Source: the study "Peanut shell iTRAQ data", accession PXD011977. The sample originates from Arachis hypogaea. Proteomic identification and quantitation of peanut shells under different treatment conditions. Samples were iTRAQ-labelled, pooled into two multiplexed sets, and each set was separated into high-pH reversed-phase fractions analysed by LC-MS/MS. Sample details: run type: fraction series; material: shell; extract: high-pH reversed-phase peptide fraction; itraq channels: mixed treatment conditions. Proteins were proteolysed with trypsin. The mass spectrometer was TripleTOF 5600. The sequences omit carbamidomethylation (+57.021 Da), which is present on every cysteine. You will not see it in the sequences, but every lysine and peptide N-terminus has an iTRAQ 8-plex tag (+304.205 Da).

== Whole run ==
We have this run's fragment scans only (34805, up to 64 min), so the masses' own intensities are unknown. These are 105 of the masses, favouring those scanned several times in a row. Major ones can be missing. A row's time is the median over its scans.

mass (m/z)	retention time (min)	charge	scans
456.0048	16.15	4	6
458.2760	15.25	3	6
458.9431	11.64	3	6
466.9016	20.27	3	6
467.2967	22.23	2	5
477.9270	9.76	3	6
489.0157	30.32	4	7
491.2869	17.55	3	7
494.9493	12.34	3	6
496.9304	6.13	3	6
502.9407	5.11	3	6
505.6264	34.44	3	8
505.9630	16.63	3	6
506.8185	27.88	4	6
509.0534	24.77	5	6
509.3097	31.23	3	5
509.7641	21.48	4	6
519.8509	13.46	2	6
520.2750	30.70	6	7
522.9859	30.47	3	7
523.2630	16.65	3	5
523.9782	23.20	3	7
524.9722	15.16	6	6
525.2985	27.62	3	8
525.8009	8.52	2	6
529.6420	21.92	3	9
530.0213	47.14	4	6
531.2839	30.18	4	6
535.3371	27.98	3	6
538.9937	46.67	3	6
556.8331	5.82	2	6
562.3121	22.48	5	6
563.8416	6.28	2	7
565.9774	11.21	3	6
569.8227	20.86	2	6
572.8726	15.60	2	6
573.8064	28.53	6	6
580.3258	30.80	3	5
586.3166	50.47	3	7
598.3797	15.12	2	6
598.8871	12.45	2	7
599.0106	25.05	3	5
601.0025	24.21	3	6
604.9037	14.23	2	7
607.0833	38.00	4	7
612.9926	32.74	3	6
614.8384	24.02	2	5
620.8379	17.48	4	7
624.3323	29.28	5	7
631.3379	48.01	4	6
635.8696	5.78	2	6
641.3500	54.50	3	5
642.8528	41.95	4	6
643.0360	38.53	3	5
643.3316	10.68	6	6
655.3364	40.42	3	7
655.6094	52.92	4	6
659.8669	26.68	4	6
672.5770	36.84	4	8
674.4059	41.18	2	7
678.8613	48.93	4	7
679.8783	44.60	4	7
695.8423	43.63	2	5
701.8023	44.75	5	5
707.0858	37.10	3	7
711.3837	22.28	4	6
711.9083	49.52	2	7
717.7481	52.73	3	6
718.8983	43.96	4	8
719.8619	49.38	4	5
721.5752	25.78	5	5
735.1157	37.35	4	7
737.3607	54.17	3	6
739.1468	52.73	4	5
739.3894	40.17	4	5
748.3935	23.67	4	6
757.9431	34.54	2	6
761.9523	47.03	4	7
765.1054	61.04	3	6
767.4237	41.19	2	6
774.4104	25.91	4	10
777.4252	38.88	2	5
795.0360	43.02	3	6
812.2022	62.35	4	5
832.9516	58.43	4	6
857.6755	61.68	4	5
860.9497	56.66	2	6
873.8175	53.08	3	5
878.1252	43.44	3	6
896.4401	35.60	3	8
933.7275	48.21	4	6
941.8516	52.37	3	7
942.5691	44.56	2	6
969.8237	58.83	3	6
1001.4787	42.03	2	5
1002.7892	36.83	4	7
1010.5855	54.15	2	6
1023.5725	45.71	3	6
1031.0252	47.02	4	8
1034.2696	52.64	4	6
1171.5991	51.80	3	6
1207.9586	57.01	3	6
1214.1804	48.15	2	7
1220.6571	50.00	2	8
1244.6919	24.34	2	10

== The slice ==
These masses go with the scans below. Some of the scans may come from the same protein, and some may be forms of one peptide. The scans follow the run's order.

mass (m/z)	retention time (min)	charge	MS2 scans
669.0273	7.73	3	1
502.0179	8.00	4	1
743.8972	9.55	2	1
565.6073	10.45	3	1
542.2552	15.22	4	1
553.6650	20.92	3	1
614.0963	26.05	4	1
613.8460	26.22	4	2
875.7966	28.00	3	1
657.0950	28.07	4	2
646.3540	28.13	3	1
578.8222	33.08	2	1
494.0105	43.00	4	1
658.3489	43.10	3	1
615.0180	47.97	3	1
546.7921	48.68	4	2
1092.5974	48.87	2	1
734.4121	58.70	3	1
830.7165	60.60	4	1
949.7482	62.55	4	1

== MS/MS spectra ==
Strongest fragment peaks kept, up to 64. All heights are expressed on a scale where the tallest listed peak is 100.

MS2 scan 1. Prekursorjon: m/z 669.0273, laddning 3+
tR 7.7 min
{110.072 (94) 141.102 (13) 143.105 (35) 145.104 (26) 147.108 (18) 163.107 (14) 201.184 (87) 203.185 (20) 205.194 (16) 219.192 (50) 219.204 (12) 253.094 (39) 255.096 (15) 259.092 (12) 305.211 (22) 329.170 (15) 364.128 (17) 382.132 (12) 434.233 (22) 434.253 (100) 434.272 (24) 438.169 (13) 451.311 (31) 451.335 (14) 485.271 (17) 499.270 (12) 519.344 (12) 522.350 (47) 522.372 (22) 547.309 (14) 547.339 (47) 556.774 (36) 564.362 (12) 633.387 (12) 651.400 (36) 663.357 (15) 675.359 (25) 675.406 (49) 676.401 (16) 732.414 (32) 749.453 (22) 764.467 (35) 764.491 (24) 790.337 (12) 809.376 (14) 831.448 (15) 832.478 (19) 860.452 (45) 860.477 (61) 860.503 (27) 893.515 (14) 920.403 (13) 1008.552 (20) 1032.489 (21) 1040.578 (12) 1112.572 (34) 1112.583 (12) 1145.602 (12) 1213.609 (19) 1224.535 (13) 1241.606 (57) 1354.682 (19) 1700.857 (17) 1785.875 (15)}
Matches:
* EIQGQHDELEAK [almost certain]
Peaks accounted for: 110.072 immonium H, 253.094 int. HD, 305.211 intact tag, 434.253 b1, 438.169 int. GQHD, 451.311 y1, 499.270 b6²⁺, 519.344 a2, 522.350 y2, 547.339 b2, 633.387 y3-H2O, 651.400 y3, 663.357 parent-NH3³⁺, 675.406 b3, 732.414 b4, 764.491 y4, 832.478 a5, 860.477 b5, 893.515 y5, 1008.552 y6, 1112.572 b7, 1145.602 y7, 1213.609 a8, 1241.606 b8, 1354.682 b9

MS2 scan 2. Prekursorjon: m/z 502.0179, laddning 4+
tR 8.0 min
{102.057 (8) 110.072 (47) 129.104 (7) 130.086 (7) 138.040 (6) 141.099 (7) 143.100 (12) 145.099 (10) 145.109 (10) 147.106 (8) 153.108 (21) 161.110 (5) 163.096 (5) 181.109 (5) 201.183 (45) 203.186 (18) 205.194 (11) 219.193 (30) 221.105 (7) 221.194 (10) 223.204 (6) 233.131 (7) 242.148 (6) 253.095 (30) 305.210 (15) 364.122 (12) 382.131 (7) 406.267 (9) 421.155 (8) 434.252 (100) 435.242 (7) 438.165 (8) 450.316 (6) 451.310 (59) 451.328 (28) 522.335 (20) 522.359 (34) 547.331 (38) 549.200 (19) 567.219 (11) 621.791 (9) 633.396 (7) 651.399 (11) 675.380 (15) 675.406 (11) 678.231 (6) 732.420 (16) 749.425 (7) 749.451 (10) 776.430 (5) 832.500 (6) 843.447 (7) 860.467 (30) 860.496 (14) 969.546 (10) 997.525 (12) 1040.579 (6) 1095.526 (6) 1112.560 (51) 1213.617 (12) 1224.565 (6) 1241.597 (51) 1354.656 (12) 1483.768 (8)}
The same neutral mass as scan 1, in a different charge state and at about the same time. The peaks in common include that scan's b4, b5, b7, b8, b9, y1, y2 and y3.
Matches:
* EIQGQHDELEAK [almost certain]
Peaks accounted for: 110.072 immonium H, 242.148 int. IQ, 305.210 intact tag, 364.122 int. HDE-H2O, 382.131 int. HDE, 406.267 a1, 434.252 b1, 451.310 y1, 522.359 y2, 547.331 b2, 633.396 y3-H2O, 651.399 y3, 675.406 b3, 732.420 b4, 843.447 b5-NH3, 860.467 b5, 997.525 b6, 1095.526 b7-NH3, 1112.560 b7, 1224.565 b8-NH3, 1241.597 b8, 1354.656 b9

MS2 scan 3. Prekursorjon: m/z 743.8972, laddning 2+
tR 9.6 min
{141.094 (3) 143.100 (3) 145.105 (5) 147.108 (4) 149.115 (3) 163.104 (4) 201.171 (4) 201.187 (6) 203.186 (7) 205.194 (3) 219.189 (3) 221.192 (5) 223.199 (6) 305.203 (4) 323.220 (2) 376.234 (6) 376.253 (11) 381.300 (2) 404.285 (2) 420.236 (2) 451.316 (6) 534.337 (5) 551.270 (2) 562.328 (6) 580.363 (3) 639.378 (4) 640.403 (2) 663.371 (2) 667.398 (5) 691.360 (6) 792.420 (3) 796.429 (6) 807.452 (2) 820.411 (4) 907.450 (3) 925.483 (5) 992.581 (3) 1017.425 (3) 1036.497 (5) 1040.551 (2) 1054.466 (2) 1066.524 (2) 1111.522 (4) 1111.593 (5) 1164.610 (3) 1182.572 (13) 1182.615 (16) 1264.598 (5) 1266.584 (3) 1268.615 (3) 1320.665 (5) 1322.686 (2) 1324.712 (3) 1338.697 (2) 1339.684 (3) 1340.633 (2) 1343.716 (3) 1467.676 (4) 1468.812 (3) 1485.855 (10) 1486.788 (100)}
Matches:
* AWEESEK [almost certain]
Peaks accounted for: 376.253 b1, 451.316 y1, 534.337 a2, 562.328 b2, 580.363 y2, 663.371 a3, 667.398 y3, 691.360 b3, 792.420 a4, 796.429 y4, 820.411 b4, 907.450 b5, 925.483 y5, 1036.497 b6

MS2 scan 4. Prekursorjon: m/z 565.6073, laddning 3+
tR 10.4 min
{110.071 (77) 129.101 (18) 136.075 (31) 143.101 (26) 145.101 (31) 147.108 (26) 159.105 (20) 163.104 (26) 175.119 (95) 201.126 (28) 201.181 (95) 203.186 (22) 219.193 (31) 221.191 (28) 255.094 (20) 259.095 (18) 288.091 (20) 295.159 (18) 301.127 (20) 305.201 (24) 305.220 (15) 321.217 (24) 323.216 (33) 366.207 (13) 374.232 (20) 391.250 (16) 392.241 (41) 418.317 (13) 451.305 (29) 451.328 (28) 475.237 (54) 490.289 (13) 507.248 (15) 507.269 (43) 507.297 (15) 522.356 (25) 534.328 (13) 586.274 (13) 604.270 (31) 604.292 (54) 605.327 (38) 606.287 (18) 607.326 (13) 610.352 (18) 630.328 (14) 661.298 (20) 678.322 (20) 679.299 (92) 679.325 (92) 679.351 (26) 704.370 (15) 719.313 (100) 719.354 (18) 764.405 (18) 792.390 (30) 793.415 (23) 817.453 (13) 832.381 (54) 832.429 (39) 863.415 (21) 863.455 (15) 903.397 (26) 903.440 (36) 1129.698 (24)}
Matches:
* SN(deam)GDIAIDEYHR [almost certain]
Peaks accounted for: 110.071 immonium H, 136.075 immonium Y, 175.119 y1, 392.241 b1, 475.237 y3, 507.269 b2, 586.274 y4-H2O, 604.292 y4, 661.298 b4-H2O, 679.325 b4, 719.313 y5, 792.390 b5, 832.381 y6, 863.455 b6, 903.440 y7

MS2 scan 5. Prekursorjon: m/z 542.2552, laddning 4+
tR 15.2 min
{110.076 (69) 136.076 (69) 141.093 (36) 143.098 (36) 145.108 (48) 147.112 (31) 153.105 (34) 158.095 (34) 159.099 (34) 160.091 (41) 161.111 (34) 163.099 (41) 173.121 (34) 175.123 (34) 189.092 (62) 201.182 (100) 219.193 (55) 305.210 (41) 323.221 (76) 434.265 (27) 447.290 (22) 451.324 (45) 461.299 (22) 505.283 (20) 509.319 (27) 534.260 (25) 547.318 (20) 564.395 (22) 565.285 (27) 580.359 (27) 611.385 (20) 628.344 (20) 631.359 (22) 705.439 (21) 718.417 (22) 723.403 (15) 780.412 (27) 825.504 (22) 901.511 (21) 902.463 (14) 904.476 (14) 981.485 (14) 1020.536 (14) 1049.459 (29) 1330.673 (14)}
Matches: unassigned

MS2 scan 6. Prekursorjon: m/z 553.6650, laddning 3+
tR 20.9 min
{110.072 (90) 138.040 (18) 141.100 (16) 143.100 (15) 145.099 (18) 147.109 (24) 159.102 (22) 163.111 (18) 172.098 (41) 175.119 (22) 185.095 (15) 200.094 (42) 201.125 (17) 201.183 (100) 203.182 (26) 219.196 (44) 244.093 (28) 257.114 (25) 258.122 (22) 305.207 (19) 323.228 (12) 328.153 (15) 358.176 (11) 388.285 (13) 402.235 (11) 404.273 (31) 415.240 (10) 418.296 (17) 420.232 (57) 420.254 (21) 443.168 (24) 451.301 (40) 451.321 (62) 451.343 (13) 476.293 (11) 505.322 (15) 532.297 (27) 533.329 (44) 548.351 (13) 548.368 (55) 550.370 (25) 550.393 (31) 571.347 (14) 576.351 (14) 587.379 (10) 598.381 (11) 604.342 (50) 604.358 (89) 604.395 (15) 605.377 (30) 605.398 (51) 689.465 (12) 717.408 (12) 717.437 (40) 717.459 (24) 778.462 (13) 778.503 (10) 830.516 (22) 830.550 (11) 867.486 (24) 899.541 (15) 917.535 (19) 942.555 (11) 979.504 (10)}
Matches:
* DLALLSHGPK [almost certain]
Peaks accounted for: 110.072 immonium H, 415.240 y5²⁺, 420.232 b1, 451.321 y1, 505.322 a2, 533.329 b2, 548.368 y2, 576.351 a3, 587.379 y3-H2O, 604.358 b3, 605.398 y3, 717.437 b4, 830.516 b5, 899.541 b6-H2O, 917.535 b6, 942.555 y6

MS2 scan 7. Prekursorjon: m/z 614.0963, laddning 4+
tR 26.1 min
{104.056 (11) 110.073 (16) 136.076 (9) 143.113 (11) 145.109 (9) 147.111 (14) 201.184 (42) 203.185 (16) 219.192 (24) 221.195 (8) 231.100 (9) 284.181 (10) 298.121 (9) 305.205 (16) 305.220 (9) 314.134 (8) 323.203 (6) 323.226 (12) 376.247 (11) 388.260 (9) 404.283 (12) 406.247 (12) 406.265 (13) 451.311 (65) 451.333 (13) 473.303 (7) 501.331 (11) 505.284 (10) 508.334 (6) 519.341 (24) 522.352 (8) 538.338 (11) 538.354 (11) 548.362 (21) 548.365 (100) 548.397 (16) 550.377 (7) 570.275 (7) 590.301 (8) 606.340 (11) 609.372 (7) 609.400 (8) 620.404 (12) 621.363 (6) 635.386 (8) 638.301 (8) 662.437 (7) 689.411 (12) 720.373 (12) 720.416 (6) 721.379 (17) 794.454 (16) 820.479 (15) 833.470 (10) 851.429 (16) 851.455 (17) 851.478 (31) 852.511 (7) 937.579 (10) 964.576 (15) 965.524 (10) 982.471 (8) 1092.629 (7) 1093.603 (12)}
Matches:
* TITSSGIQLTEGQGNLPK picked at isotope +1 [more likely than not]
* TITSSGIQLTEGQGN(deam)LPK [less likely]
* TITSSGIQ(deam)LTEGQGNLPK [less likely]
* TITSSGIQLTEGQ(deam)GNLPK [less likely]
Peaks accounted for, assuming the first: 388.260 y4²⁺, 406.265 b1, 451.311 y1, 501.331 b2-H2O, 519.341 b2, 548.365 y2, 620.404 b3, 689.411 b4-H2O, 794.454 b5, 833.470 b6-H2O, 851.478 b6, 964.576 b7, 1092.629 b8

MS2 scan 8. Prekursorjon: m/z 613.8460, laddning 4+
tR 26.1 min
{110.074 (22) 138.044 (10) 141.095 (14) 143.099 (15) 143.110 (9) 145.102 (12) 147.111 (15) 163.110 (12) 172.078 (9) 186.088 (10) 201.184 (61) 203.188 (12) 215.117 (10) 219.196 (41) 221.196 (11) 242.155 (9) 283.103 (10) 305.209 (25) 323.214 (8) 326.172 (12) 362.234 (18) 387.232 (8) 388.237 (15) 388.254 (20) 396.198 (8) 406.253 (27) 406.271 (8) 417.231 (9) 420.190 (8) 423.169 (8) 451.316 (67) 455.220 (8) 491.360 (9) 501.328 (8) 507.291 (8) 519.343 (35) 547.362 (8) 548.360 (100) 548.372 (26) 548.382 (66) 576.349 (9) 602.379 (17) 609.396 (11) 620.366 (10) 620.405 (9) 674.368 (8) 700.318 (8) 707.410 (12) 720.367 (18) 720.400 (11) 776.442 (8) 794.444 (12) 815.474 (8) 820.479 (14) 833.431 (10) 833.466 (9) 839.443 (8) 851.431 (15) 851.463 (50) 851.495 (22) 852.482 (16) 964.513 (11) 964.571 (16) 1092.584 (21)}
Matches:
* TITSSGIQLTEGQGNLPK [almost certain]
Peaks accounted for: 305.209 intact tag, 388.254 y4²⁺, 406.253 b1, 451.316 y1, 501.328 b2-H2O, 519.343 b2, 548.372 y2, 602.379 b3-H2O, 707.410 b4, 776.442 b5-H2O, 794.444 b5, 815.474 y5-NH3, 833.466 b6-H2O, 851.463 b6, 964.571 b7

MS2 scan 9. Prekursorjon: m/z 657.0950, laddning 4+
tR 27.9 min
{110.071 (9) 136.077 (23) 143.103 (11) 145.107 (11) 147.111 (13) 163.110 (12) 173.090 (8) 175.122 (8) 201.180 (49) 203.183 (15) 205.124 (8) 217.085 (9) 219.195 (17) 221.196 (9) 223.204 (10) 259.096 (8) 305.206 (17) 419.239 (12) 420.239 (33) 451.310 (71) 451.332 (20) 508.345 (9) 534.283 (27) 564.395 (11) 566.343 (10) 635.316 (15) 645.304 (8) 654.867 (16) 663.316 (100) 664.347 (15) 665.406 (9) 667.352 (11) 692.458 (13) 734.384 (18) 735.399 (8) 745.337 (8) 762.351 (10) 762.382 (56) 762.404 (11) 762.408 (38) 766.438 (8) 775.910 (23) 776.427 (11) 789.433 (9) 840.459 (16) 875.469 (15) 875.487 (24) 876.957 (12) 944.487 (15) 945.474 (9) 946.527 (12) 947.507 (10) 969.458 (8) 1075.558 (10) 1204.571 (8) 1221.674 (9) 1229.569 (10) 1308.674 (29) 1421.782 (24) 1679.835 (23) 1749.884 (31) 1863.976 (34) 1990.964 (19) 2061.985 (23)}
Matches:
* N(deam)NEVLAEEISERDEGALK [highly likely]
Peaks accounted for: 420.239 b1, 451.310 y1, 534.283 b2, 564.395 y2, 645.304 b3-H2O, 654.867 y9²⁺, 663.316 b3, 692.458 y4, 762.404 b4, 775.910 y11²⁺, 875.469 b5, 946.527 b6, 1075.558 b7, 1221.674 y8, 1421.782 y10, 1863.976 y14, 1990.964 b15, 2061.985 b16

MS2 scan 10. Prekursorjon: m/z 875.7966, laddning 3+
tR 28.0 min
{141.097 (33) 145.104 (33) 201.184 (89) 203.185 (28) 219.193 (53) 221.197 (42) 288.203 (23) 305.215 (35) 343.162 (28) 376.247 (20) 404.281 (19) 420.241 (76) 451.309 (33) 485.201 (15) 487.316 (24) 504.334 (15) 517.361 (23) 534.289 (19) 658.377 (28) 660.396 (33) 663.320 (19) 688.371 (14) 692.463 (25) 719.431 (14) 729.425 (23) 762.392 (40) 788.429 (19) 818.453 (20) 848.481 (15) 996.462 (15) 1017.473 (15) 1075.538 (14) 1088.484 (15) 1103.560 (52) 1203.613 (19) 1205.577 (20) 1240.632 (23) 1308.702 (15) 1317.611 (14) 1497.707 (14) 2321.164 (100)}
Same neutral mass as scan 9, in a different charge state and at about the same time. Shared peaks include that scan's b1, b2, b3, b4, b7 and y4.
Matches:
* N(deam)NEVLAEEISERDEGALK [more likely than not]
Peaks accounted for: 343.162 int. NEV, 420.241 b1, 534.289 b2, 663.320 b3, 692.463 y4, 762.392 b4, 1075.538 b7, 1103.560 y17²⁺, 1308.702 y9

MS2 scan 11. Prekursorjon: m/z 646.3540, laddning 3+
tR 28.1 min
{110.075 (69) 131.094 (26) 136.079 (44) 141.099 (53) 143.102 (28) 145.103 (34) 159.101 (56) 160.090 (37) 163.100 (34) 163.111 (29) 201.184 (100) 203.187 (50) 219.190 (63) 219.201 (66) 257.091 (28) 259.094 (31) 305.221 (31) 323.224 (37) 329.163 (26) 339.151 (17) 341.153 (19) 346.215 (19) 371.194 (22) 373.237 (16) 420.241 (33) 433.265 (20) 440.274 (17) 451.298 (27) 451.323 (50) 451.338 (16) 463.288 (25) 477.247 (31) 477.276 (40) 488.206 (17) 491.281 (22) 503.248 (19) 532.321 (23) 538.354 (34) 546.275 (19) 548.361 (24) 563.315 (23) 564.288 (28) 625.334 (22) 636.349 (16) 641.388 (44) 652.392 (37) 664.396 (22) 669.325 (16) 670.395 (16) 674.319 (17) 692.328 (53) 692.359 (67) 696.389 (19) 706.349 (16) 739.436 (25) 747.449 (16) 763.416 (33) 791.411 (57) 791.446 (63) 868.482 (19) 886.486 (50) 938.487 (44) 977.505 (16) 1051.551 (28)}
Matches:
* GDSQVFLFSNSK [almost certain]
Peaks accounted for: 451.323 y1, 491.281 y6-H2O²⁺, 538.354 y2, 546.275 b3-H2O, 564.288 b3, 652.392 y3, 692.359 b4, 739.436 y4, 791.411 b5, 868.482 y5-H2O, 886.486 y5, 938.487 b6

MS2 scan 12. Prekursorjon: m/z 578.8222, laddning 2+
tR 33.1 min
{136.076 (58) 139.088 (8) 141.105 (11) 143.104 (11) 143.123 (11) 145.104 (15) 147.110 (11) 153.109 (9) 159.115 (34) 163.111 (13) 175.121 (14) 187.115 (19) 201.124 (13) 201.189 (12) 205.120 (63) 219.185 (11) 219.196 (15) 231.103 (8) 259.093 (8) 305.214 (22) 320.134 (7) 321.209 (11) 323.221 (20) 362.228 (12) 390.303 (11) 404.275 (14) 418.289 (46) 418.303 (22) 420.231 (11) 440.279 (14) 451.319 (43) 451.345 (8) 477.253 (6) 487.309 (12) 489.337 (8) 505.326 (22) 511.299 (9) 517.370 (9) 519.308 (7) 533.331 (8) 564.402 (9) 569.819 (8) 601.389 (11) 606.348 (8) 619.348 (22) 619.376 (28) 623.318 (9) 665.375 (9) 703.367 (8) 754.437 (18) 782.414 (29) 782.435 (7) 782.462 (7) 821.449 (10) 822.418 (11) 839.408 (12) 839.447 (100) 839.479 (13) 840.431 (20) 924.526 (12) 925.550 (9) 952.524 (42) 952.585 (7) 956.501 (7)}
Matches:
* ISNYGISV [more likely than not]
Peaks accounted for: 136.076 immonium Y, 205.120 y2, 305.214 intact tag, 390.303 a1, 418.303 b1, 487.309 b2-H2O, 505.326 b2, 569.819 parent-H2O²⁺, 619.376 b3, 754.437 a4, 782.435 b4, 821.449 b5-H2O, 822.418 b5-NH3, 839.447 b5, 952.524 b6

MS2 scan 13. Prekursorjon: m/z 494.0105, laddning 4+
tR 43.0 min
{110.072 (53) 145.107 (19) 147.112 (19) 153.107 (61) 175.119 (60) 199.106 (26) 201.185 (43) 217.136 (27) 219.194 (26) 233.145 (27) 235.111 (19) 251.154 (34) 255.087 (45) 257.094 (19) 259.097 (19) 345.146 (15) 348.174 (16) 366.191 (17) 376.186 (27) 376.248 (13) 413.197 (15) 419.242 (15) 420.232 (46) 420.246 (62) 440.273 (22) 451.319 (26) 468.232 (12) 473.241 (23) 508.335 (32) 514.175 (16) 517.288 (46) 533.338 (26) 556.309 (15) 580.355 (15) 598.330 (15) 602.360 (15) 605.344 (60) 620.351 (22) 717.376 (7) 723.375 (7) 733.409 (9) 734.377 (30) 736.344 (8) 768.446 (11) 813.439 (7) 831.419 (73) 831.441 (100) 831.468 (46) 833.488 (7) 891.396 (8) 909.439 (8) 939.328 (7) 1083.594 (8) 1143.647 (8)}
Matches:
* DPFLDLHPEVSMLR [almost certain]
Peaks accounted for: 110.072 immonium H, 175.119 y1, 376.186 int. FLD, 419.242 y3, 420.246 b1, 473.241 int. PFLD, 517.288 b2, 605.344 y5, 734.377 y6, 813.439 y7-H2O, 831.441 y7

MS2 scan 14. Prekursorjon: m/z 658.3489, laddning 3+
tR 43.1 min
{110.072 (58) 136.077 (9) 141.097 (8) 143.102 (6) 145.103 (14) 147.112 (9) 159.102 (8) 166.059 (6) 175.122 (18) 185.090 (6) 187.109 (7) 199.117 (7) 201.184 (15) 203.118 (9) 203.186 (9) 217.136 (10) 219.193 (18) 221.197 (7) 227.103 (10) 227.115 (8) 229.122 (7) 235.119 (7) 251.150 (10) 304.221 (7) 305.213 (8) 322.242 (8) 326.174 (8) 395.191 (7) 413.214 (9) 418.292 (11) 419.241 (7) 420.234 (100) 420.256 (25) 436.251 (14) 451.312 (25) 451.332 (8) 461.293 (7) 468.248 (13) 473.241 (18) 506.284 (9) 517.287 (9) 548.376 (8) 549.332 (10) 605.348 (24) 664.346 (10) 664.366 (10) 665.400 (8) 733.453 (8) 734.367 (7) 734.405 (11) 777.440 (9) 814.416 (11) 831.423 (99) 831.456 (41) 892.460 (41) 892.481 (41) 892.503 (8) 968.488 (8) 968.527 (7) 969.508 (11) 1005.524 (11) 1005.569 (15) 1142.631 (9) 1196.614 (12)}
Same neutral mass as scan 13, in a different charge state and at about the same time. The peaks in common include scan 13's b2, y1, y3, y5 and y7.
Matches:
* DPFLDLHPEVSMLR [almost certain]
Peaks accounted for: 110.072 immonium H, 175.122 y1, 187.109 int. VS, 227.103 int. PE, 229.122 int. LD, 235.119 int. HP, 251.150 int. LH, 305.213 intact tag, 326.174 int. PEV, 419.241 y3, 420.234 b1, 473.241 int. PFLD, 506.284 y4, 517.287 b2, 605.348 y5, 664.366 b3, 734.405 b10²⁺, 777.440 b4, 814.416 y7-NH3, 831.423 y7, 892.481 b5, 968.488 y8, 1005.569 b6, 1142.631 b7, 1196.614 y10

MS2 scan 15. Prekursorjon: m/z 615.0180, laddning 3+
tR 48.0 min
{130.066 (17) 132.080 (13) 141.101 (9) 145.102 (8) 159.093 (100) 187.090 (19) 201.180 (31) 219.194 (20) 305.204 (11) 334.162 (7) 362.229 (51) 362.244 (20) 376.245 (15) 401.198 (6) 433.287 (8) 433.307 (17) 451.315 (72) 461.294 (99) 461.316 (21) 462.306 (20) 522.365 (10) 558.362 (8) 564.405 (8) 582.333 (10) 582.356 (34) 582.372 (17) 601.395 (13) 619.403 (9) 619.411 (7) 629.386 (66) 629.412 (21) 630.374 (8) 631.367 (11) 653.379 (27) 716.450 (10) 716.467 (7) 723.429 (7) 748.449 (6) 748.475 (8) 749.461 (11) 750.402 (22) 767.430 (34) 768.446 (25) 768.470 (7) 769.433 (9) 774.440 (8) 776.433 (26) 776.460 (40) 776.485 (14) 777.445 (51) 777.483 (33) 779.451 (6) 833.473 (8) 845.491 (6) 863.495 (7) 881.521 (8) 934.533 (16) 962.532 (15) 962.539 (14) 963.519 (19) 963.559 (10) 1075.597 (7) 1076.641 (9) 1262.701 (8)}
Matches:
* GVPAFWLNAMK picked at isotope +1 [almost certain]
Peaks accounted for: 159.093 immonium W, 362.229 b1, 433.307 a2, 451.315 y1, 461.294 b2, 558.362 b3, 582.356 y2, 601.395 a4, 629.386 b4, 653.379 y3, 750.402 y4-NH3, 767.430 y4, 776.460 b5, 863.495 y5-NH3, 934.533 a6, 962.539 b6, 1075.597 b7

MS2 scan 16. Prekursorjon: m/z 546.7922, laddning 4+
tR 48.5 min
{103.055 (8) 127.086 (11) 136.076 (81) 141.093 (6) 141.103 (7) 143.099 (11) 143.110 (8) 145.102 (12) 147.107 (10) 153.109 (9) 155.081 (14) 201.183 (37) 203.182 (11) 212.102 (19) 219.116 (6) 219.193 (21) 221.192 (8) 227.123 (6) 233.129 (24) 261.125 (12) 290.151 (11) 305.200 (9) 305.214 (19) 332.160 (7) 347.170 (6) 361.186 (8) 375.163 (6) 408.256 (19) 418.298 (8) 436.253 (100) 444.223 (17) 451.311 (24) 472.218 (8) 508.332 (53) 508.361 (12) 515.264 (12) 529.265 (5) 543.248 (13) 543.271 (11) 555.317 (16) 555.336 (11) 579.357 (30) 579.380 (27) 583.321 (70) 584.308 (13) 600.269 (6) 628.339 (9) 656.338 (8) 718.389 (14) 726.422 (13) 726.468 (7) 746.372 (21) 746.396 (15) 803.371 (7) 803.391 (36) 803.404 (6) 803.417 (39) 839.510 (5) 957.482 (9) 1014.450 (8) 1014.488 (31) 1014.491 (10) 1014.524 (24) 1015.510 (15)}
Matches:
* MFYGPGGPYALFAGK [almost certain]
Peaks accounted for: 136.076 immonium Y, 212.102 int. GPG, 305.214 intact tag, 332.160 int. PYA, 375.163 int. YGPG, 408.256 a1, 436.253 b1, 451.311 y1, 472.218 int. PGGPY, 508.332 y2, 555.336 a2, 579.380 y3, 583.321 b2, 718.389 a3, 746.396 b3, 803.404 b4, 957.482 b6, 1014.491 b7

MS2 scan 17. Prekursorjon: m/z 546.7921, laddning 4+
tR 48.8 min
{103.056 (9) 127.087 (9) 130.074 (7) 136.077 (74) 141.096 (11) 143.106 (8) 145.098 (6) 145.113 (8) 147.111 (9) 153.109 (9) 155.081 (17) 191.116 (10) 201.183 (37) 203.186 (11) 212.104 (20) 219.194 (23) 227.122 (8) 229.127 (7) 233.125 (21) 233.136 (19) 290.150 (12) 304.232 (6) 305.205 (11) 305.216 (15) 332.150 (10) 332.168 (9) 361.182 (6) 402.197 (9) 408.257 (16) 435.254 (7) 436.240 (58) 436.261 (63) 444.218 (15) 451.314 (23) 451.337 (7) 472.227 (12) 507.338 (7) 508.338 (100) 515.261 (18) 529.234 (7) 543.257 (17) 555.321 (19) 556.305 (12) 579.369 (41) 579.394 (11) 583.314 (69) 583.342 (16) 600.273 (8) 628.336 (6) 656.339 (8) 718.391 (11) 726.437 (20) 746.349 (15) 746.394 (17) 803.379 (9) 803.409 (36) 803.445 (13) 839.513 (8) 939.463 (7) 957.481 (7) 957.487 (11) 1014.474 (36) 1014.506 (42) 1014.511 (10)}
Same precursor as scan 16 and at about the same time. The peaks in common include scan 16's b2, b3, b4, b6, b7, y1, y2 and y3.
Matches:
* MFYGPGGPYALFAGK [almost certain]
Peaks accounted for: 127.087 int. GP-CO, 136.077 immonium Y, 155.081 int. GP, 212.104 int. GPG, 408.257 a1, 436.261 b1, 451.314 y1, 508.338 y2, 543.257 int. PGGPYA, 555.321 a2, 579.369 y3, 583.314 b2, 718.391 a3, 726.437 y4, 746.394 b3, 803.409 b4, 839.513 y5, 939.463 b6-H2O, 957.481 b6, 1014.506 b7

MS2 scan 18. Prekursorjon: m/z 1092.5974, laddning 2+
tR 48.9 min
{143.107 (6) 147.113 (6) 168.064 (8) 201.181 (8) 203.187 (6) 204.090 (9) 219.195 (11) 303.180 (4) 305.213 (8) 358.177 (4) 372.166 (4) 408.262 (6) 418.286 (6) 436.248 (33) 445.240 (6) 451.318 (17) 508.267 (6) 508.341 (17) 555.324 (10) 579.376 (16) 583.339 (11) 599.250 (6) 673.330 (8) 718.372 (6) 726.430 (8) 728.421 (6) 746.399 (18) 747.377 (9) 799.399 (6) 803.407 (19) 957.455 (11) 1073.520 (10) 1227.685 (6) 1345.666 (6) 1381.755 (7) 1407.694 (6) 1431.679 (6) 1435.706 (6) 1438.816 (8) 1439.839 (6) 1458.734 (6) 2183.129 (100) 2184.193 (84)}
Same neutral mass as scan 16, at another charge and at about the same time. The peaks in common include scan 16's b1, b3, b4, y1, y2 and y3.
Matches:
* MFYGPGGPYALFAGK [almost certain]
Peaks accounted for: 305.213 intact tag, 408.262 a1, 436.248 b1, 451.318 y1, 508.341 y2, 555.324 a2, 579.376 y3, 746.399 b3, 803.407 b4, 1227.685 y9, 1345.666 b10, 1381.755 y11, 1438.816 y12, 1458.734 b11

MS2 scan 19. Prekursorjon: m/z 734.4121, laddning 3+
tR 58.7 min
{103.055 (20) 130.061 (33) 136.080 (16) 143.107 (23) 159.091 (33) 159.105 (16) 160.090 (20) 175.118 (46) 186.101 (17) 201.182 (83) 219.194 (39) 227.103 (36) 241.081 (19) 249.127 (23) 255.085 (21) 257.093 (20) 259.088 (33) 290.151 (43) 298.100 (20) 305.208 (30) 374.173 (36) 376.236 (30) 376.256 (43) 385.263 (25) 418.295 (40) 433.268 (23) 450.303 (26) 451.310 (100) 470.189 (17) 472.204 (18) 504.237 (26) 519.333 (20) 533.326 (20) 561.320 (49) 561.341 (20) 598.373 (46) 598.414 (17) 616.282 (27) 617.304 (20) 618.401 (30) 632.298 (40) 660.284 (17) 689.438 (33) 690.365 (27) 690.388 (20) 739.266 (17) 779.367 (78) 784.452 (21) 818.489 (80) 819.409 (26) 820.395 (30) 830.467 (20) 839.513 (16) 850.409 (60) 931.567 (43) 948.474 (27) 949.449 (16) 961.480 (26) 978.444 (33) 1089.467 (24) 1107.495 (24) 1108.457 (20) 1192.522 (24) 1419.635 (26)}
Matches:
* ITVAEILEDEWFK [highly likely]
Peaks accounted for: 159.091 immonium W, 305.208 intact tag, 418.295 b1, 451.310 y1, 519.333 b2, 598.373 y2, 618.401 b3, 689.438 b4, 784.452 y3, 818.489 b5, 931.567 b6

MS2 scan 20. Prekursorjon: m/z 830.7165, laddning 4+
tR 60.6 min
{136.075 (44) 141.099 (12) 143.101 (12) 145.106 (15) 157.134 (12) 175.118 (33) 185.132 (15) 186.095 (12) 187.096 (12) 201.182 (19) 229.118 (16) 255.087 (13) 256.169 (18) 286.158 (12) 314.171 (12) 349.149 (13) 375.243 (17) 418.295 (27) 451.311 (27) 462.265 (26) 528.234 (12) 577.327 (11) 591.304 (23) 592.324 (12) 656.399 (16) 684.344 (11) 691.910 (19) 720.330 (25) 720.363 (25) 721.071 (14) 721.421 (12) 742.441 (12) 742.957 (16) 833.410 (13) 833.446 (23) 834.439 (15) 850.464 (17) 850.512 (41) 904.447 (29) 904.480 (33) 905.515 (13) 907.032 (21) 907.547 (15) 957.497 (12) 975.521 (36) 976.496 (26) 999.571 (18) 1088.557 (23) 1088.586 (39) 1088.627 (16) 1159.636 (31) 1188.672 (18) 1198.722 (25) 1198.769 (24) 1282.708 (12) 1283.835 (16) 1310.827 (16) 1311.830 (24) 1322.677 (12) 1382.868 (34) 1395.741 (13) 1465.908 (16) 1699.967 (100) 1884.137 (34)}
Matches:
* ILLRPTAELATTDIANYALAALEESSIR [almost certain]
Peaks accounted for: 136.075 immonium Y, 175.118 y1, 229.118 int. DI, 314.171 int. AEL, 349.149 int. ANY, 418.295 b1, 462.265 y4, 591.304 y5, 720.363 y6, 833.446 y7, 850.512 b13²⁺, 904.480 y8, 907.032 b14²⁺, 957.497 y9-H2O, 975.521 y9, 999.571 b16²⁺, 1088.586 y10, 1159.636 y11, 1198.769 b8, 1283.835 a9, 1311.830 b9, 1322.677 y12, 1382.868 b10, 1465.908 b11-H2O, 1699.967 b13, 1884.137 b15

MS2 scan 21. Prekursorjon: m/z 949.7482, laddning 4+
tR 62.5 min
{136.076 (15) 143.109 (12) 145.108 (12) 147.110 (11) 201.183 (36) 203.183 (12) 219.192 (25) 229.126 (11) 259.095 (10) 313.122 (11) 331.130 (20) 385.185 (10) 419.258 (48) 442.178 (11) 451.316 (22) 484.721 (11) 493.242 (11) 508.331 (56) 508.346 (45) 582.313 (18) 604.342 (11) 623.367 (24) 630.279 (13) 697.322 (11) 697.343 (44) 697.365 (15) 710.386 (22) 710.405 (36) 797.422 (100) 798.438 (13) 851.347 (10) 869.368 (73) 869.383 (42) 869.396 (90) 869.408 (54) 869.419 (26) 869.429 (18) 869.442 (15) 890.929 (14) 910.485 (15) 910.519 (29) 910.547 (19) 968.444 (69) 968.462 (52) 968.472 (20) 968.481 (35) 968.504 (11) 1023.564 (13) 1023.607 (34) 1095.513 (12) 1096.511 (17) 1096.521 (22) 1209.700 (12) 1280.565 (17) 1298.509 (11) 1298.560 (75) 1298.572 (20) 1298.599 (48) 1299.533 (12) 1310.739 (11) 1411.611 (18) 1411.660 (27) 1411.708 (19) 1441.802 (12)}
Matches:
* NYDGDVQSDLLAQGFGSLGLMTSVLLSSDGK [almost certain]
Peaks accounted for: 136.076 immonium Y, 419.258 b1, 451.316 y1, 508.346 y2, 582.313 b2, 623.367 y3, 697.343 b3, 710.405 y4, 797.422 y5, 869.396 b5, 910.519 y6, 968.462 b6, 1023.607 y7, 1096.521 b7, 1209.700 y9, 1280.565 b9-H2O, 1298.572 b9, 1310.739 y10, 1411.660 b10, 1441.802 y11

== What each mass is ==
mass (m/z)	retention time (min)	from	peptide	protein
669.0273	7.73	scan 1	EIQGQHDELEAK	Nucleosome assembly protein (A0A445EPA3)
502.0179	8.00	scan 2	EIQGQHDELEAK	Nucleosome assembly protein (A0A445EPA3)
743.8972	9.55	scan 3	AWEESEK	DNA mismatch repair protein MSH3 (A0A445BG06)
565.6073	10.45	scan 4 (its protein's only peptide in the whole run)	SN(deam)GDIAIDEYHR	Beta-glucosidase (A0A445D443) (rests on one peptide)
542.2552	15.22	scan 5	unassigned	-
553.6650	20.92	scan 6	DLALLSHGPK	Isocitrate dehydrogenase [NADP] (A0A444YZ62)
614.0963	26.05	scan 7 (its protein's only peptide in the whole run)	TITSSGIQLTEGQGNLPK picked at isotope +1 (uncertain)	glucose-6-phosphate 1-epimerase (A0A444WRX1) (rests on one peptide)
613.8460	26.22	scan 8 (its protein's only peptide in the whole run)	TITSSGIQLTEGQGNLPK	glucose-6-phosphate 1-epimerase (A0A444WRX1) (rests on one peptide)
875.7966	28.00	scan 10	N(deam)NEVLAEEISERDEGALK (uncertain)	Nucleosome assembly protein (A0A445EPA3), if the peptide is right
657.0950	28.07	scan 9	N(deam)NEVLAEEISERDEGALK	Nucleosome assembly protein (A0A445EPA3)
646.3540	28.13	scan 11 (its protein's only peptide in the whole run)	GDSQVFLFSNSK	Large ribosomal subunit protein eL24 (A0A445CQX6) (rests on one peptide)
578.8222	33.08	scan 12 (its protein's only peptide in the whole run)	ISNYGISV (uncertain)	Uncharacterized protein (A0A444YTM4), if the peptide is right (rests on one peptide)
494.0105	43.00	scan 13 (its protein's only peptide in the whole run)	DPFLDLHPEVSMLR	Uncharacterized protein (A0A445CQH5) (rests on one peptide)
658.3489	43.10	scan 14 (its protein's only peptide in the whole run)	DPFLDLHPEVSMLR	Uncharacterized protein (A0A445CQH5) (rests on one peptide)
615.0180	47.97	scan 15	GVPAFWLNAMK picked at isotope +1	Nucleosome assembly protein (A0A445EPA3)
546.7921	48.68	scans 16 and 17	MFYGPGGPYALFAGK	DNA mismatch repair protein MSH3 (A0A445BG06)
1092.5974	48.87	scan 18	MFYGPGGPYALFAGK	DNA mismatch repair protein MSH3 (A0A445BG06)
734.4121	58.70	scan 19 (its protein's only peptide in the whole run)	ITVAEILEDEWFK	non-specific serine/threonine protein kinase (A0A444YEF1) (rests on one peptide)
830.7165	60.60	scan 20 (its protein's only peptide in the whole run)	ILLRPTAELATTDIANYALAALEESSIR	NADPH:adrenodoxin oxidoreductase, mitochondrial (A0A445DXL1) (rests on one peptide)
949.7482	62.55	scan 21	NYDGDVQSDLLAQGFGSLGLMTSVLLSSDGK	Isocitrate dehydrogenase [NADP] (A0A444YZ62)

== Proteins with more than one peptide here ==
- Scans 1, 2, 9 and 15: 3 peptides of Nucleosome assembly protein (Ahy_A01g001634, A0A445EPA3). These scans cover residues 60-71 and 122-150 of its 357 residues. Scan 10 may belong here too.
- Scans 3, 16, 17 and 18: 2 peptides of DNA mismatch repair protein MSH3 (Ahy_A09g042475, A0A445BG06). These scans cover residues 73-79 and 1648-1662 of its 1741 residues.
- Scans 6 and 21: 2 peptides of Isocitrate dehydrogenase [NADP] (Ahy_B05g074517, A0A444YZ62). These scans cover residues 343-373 and 447-456 of its 486 residues.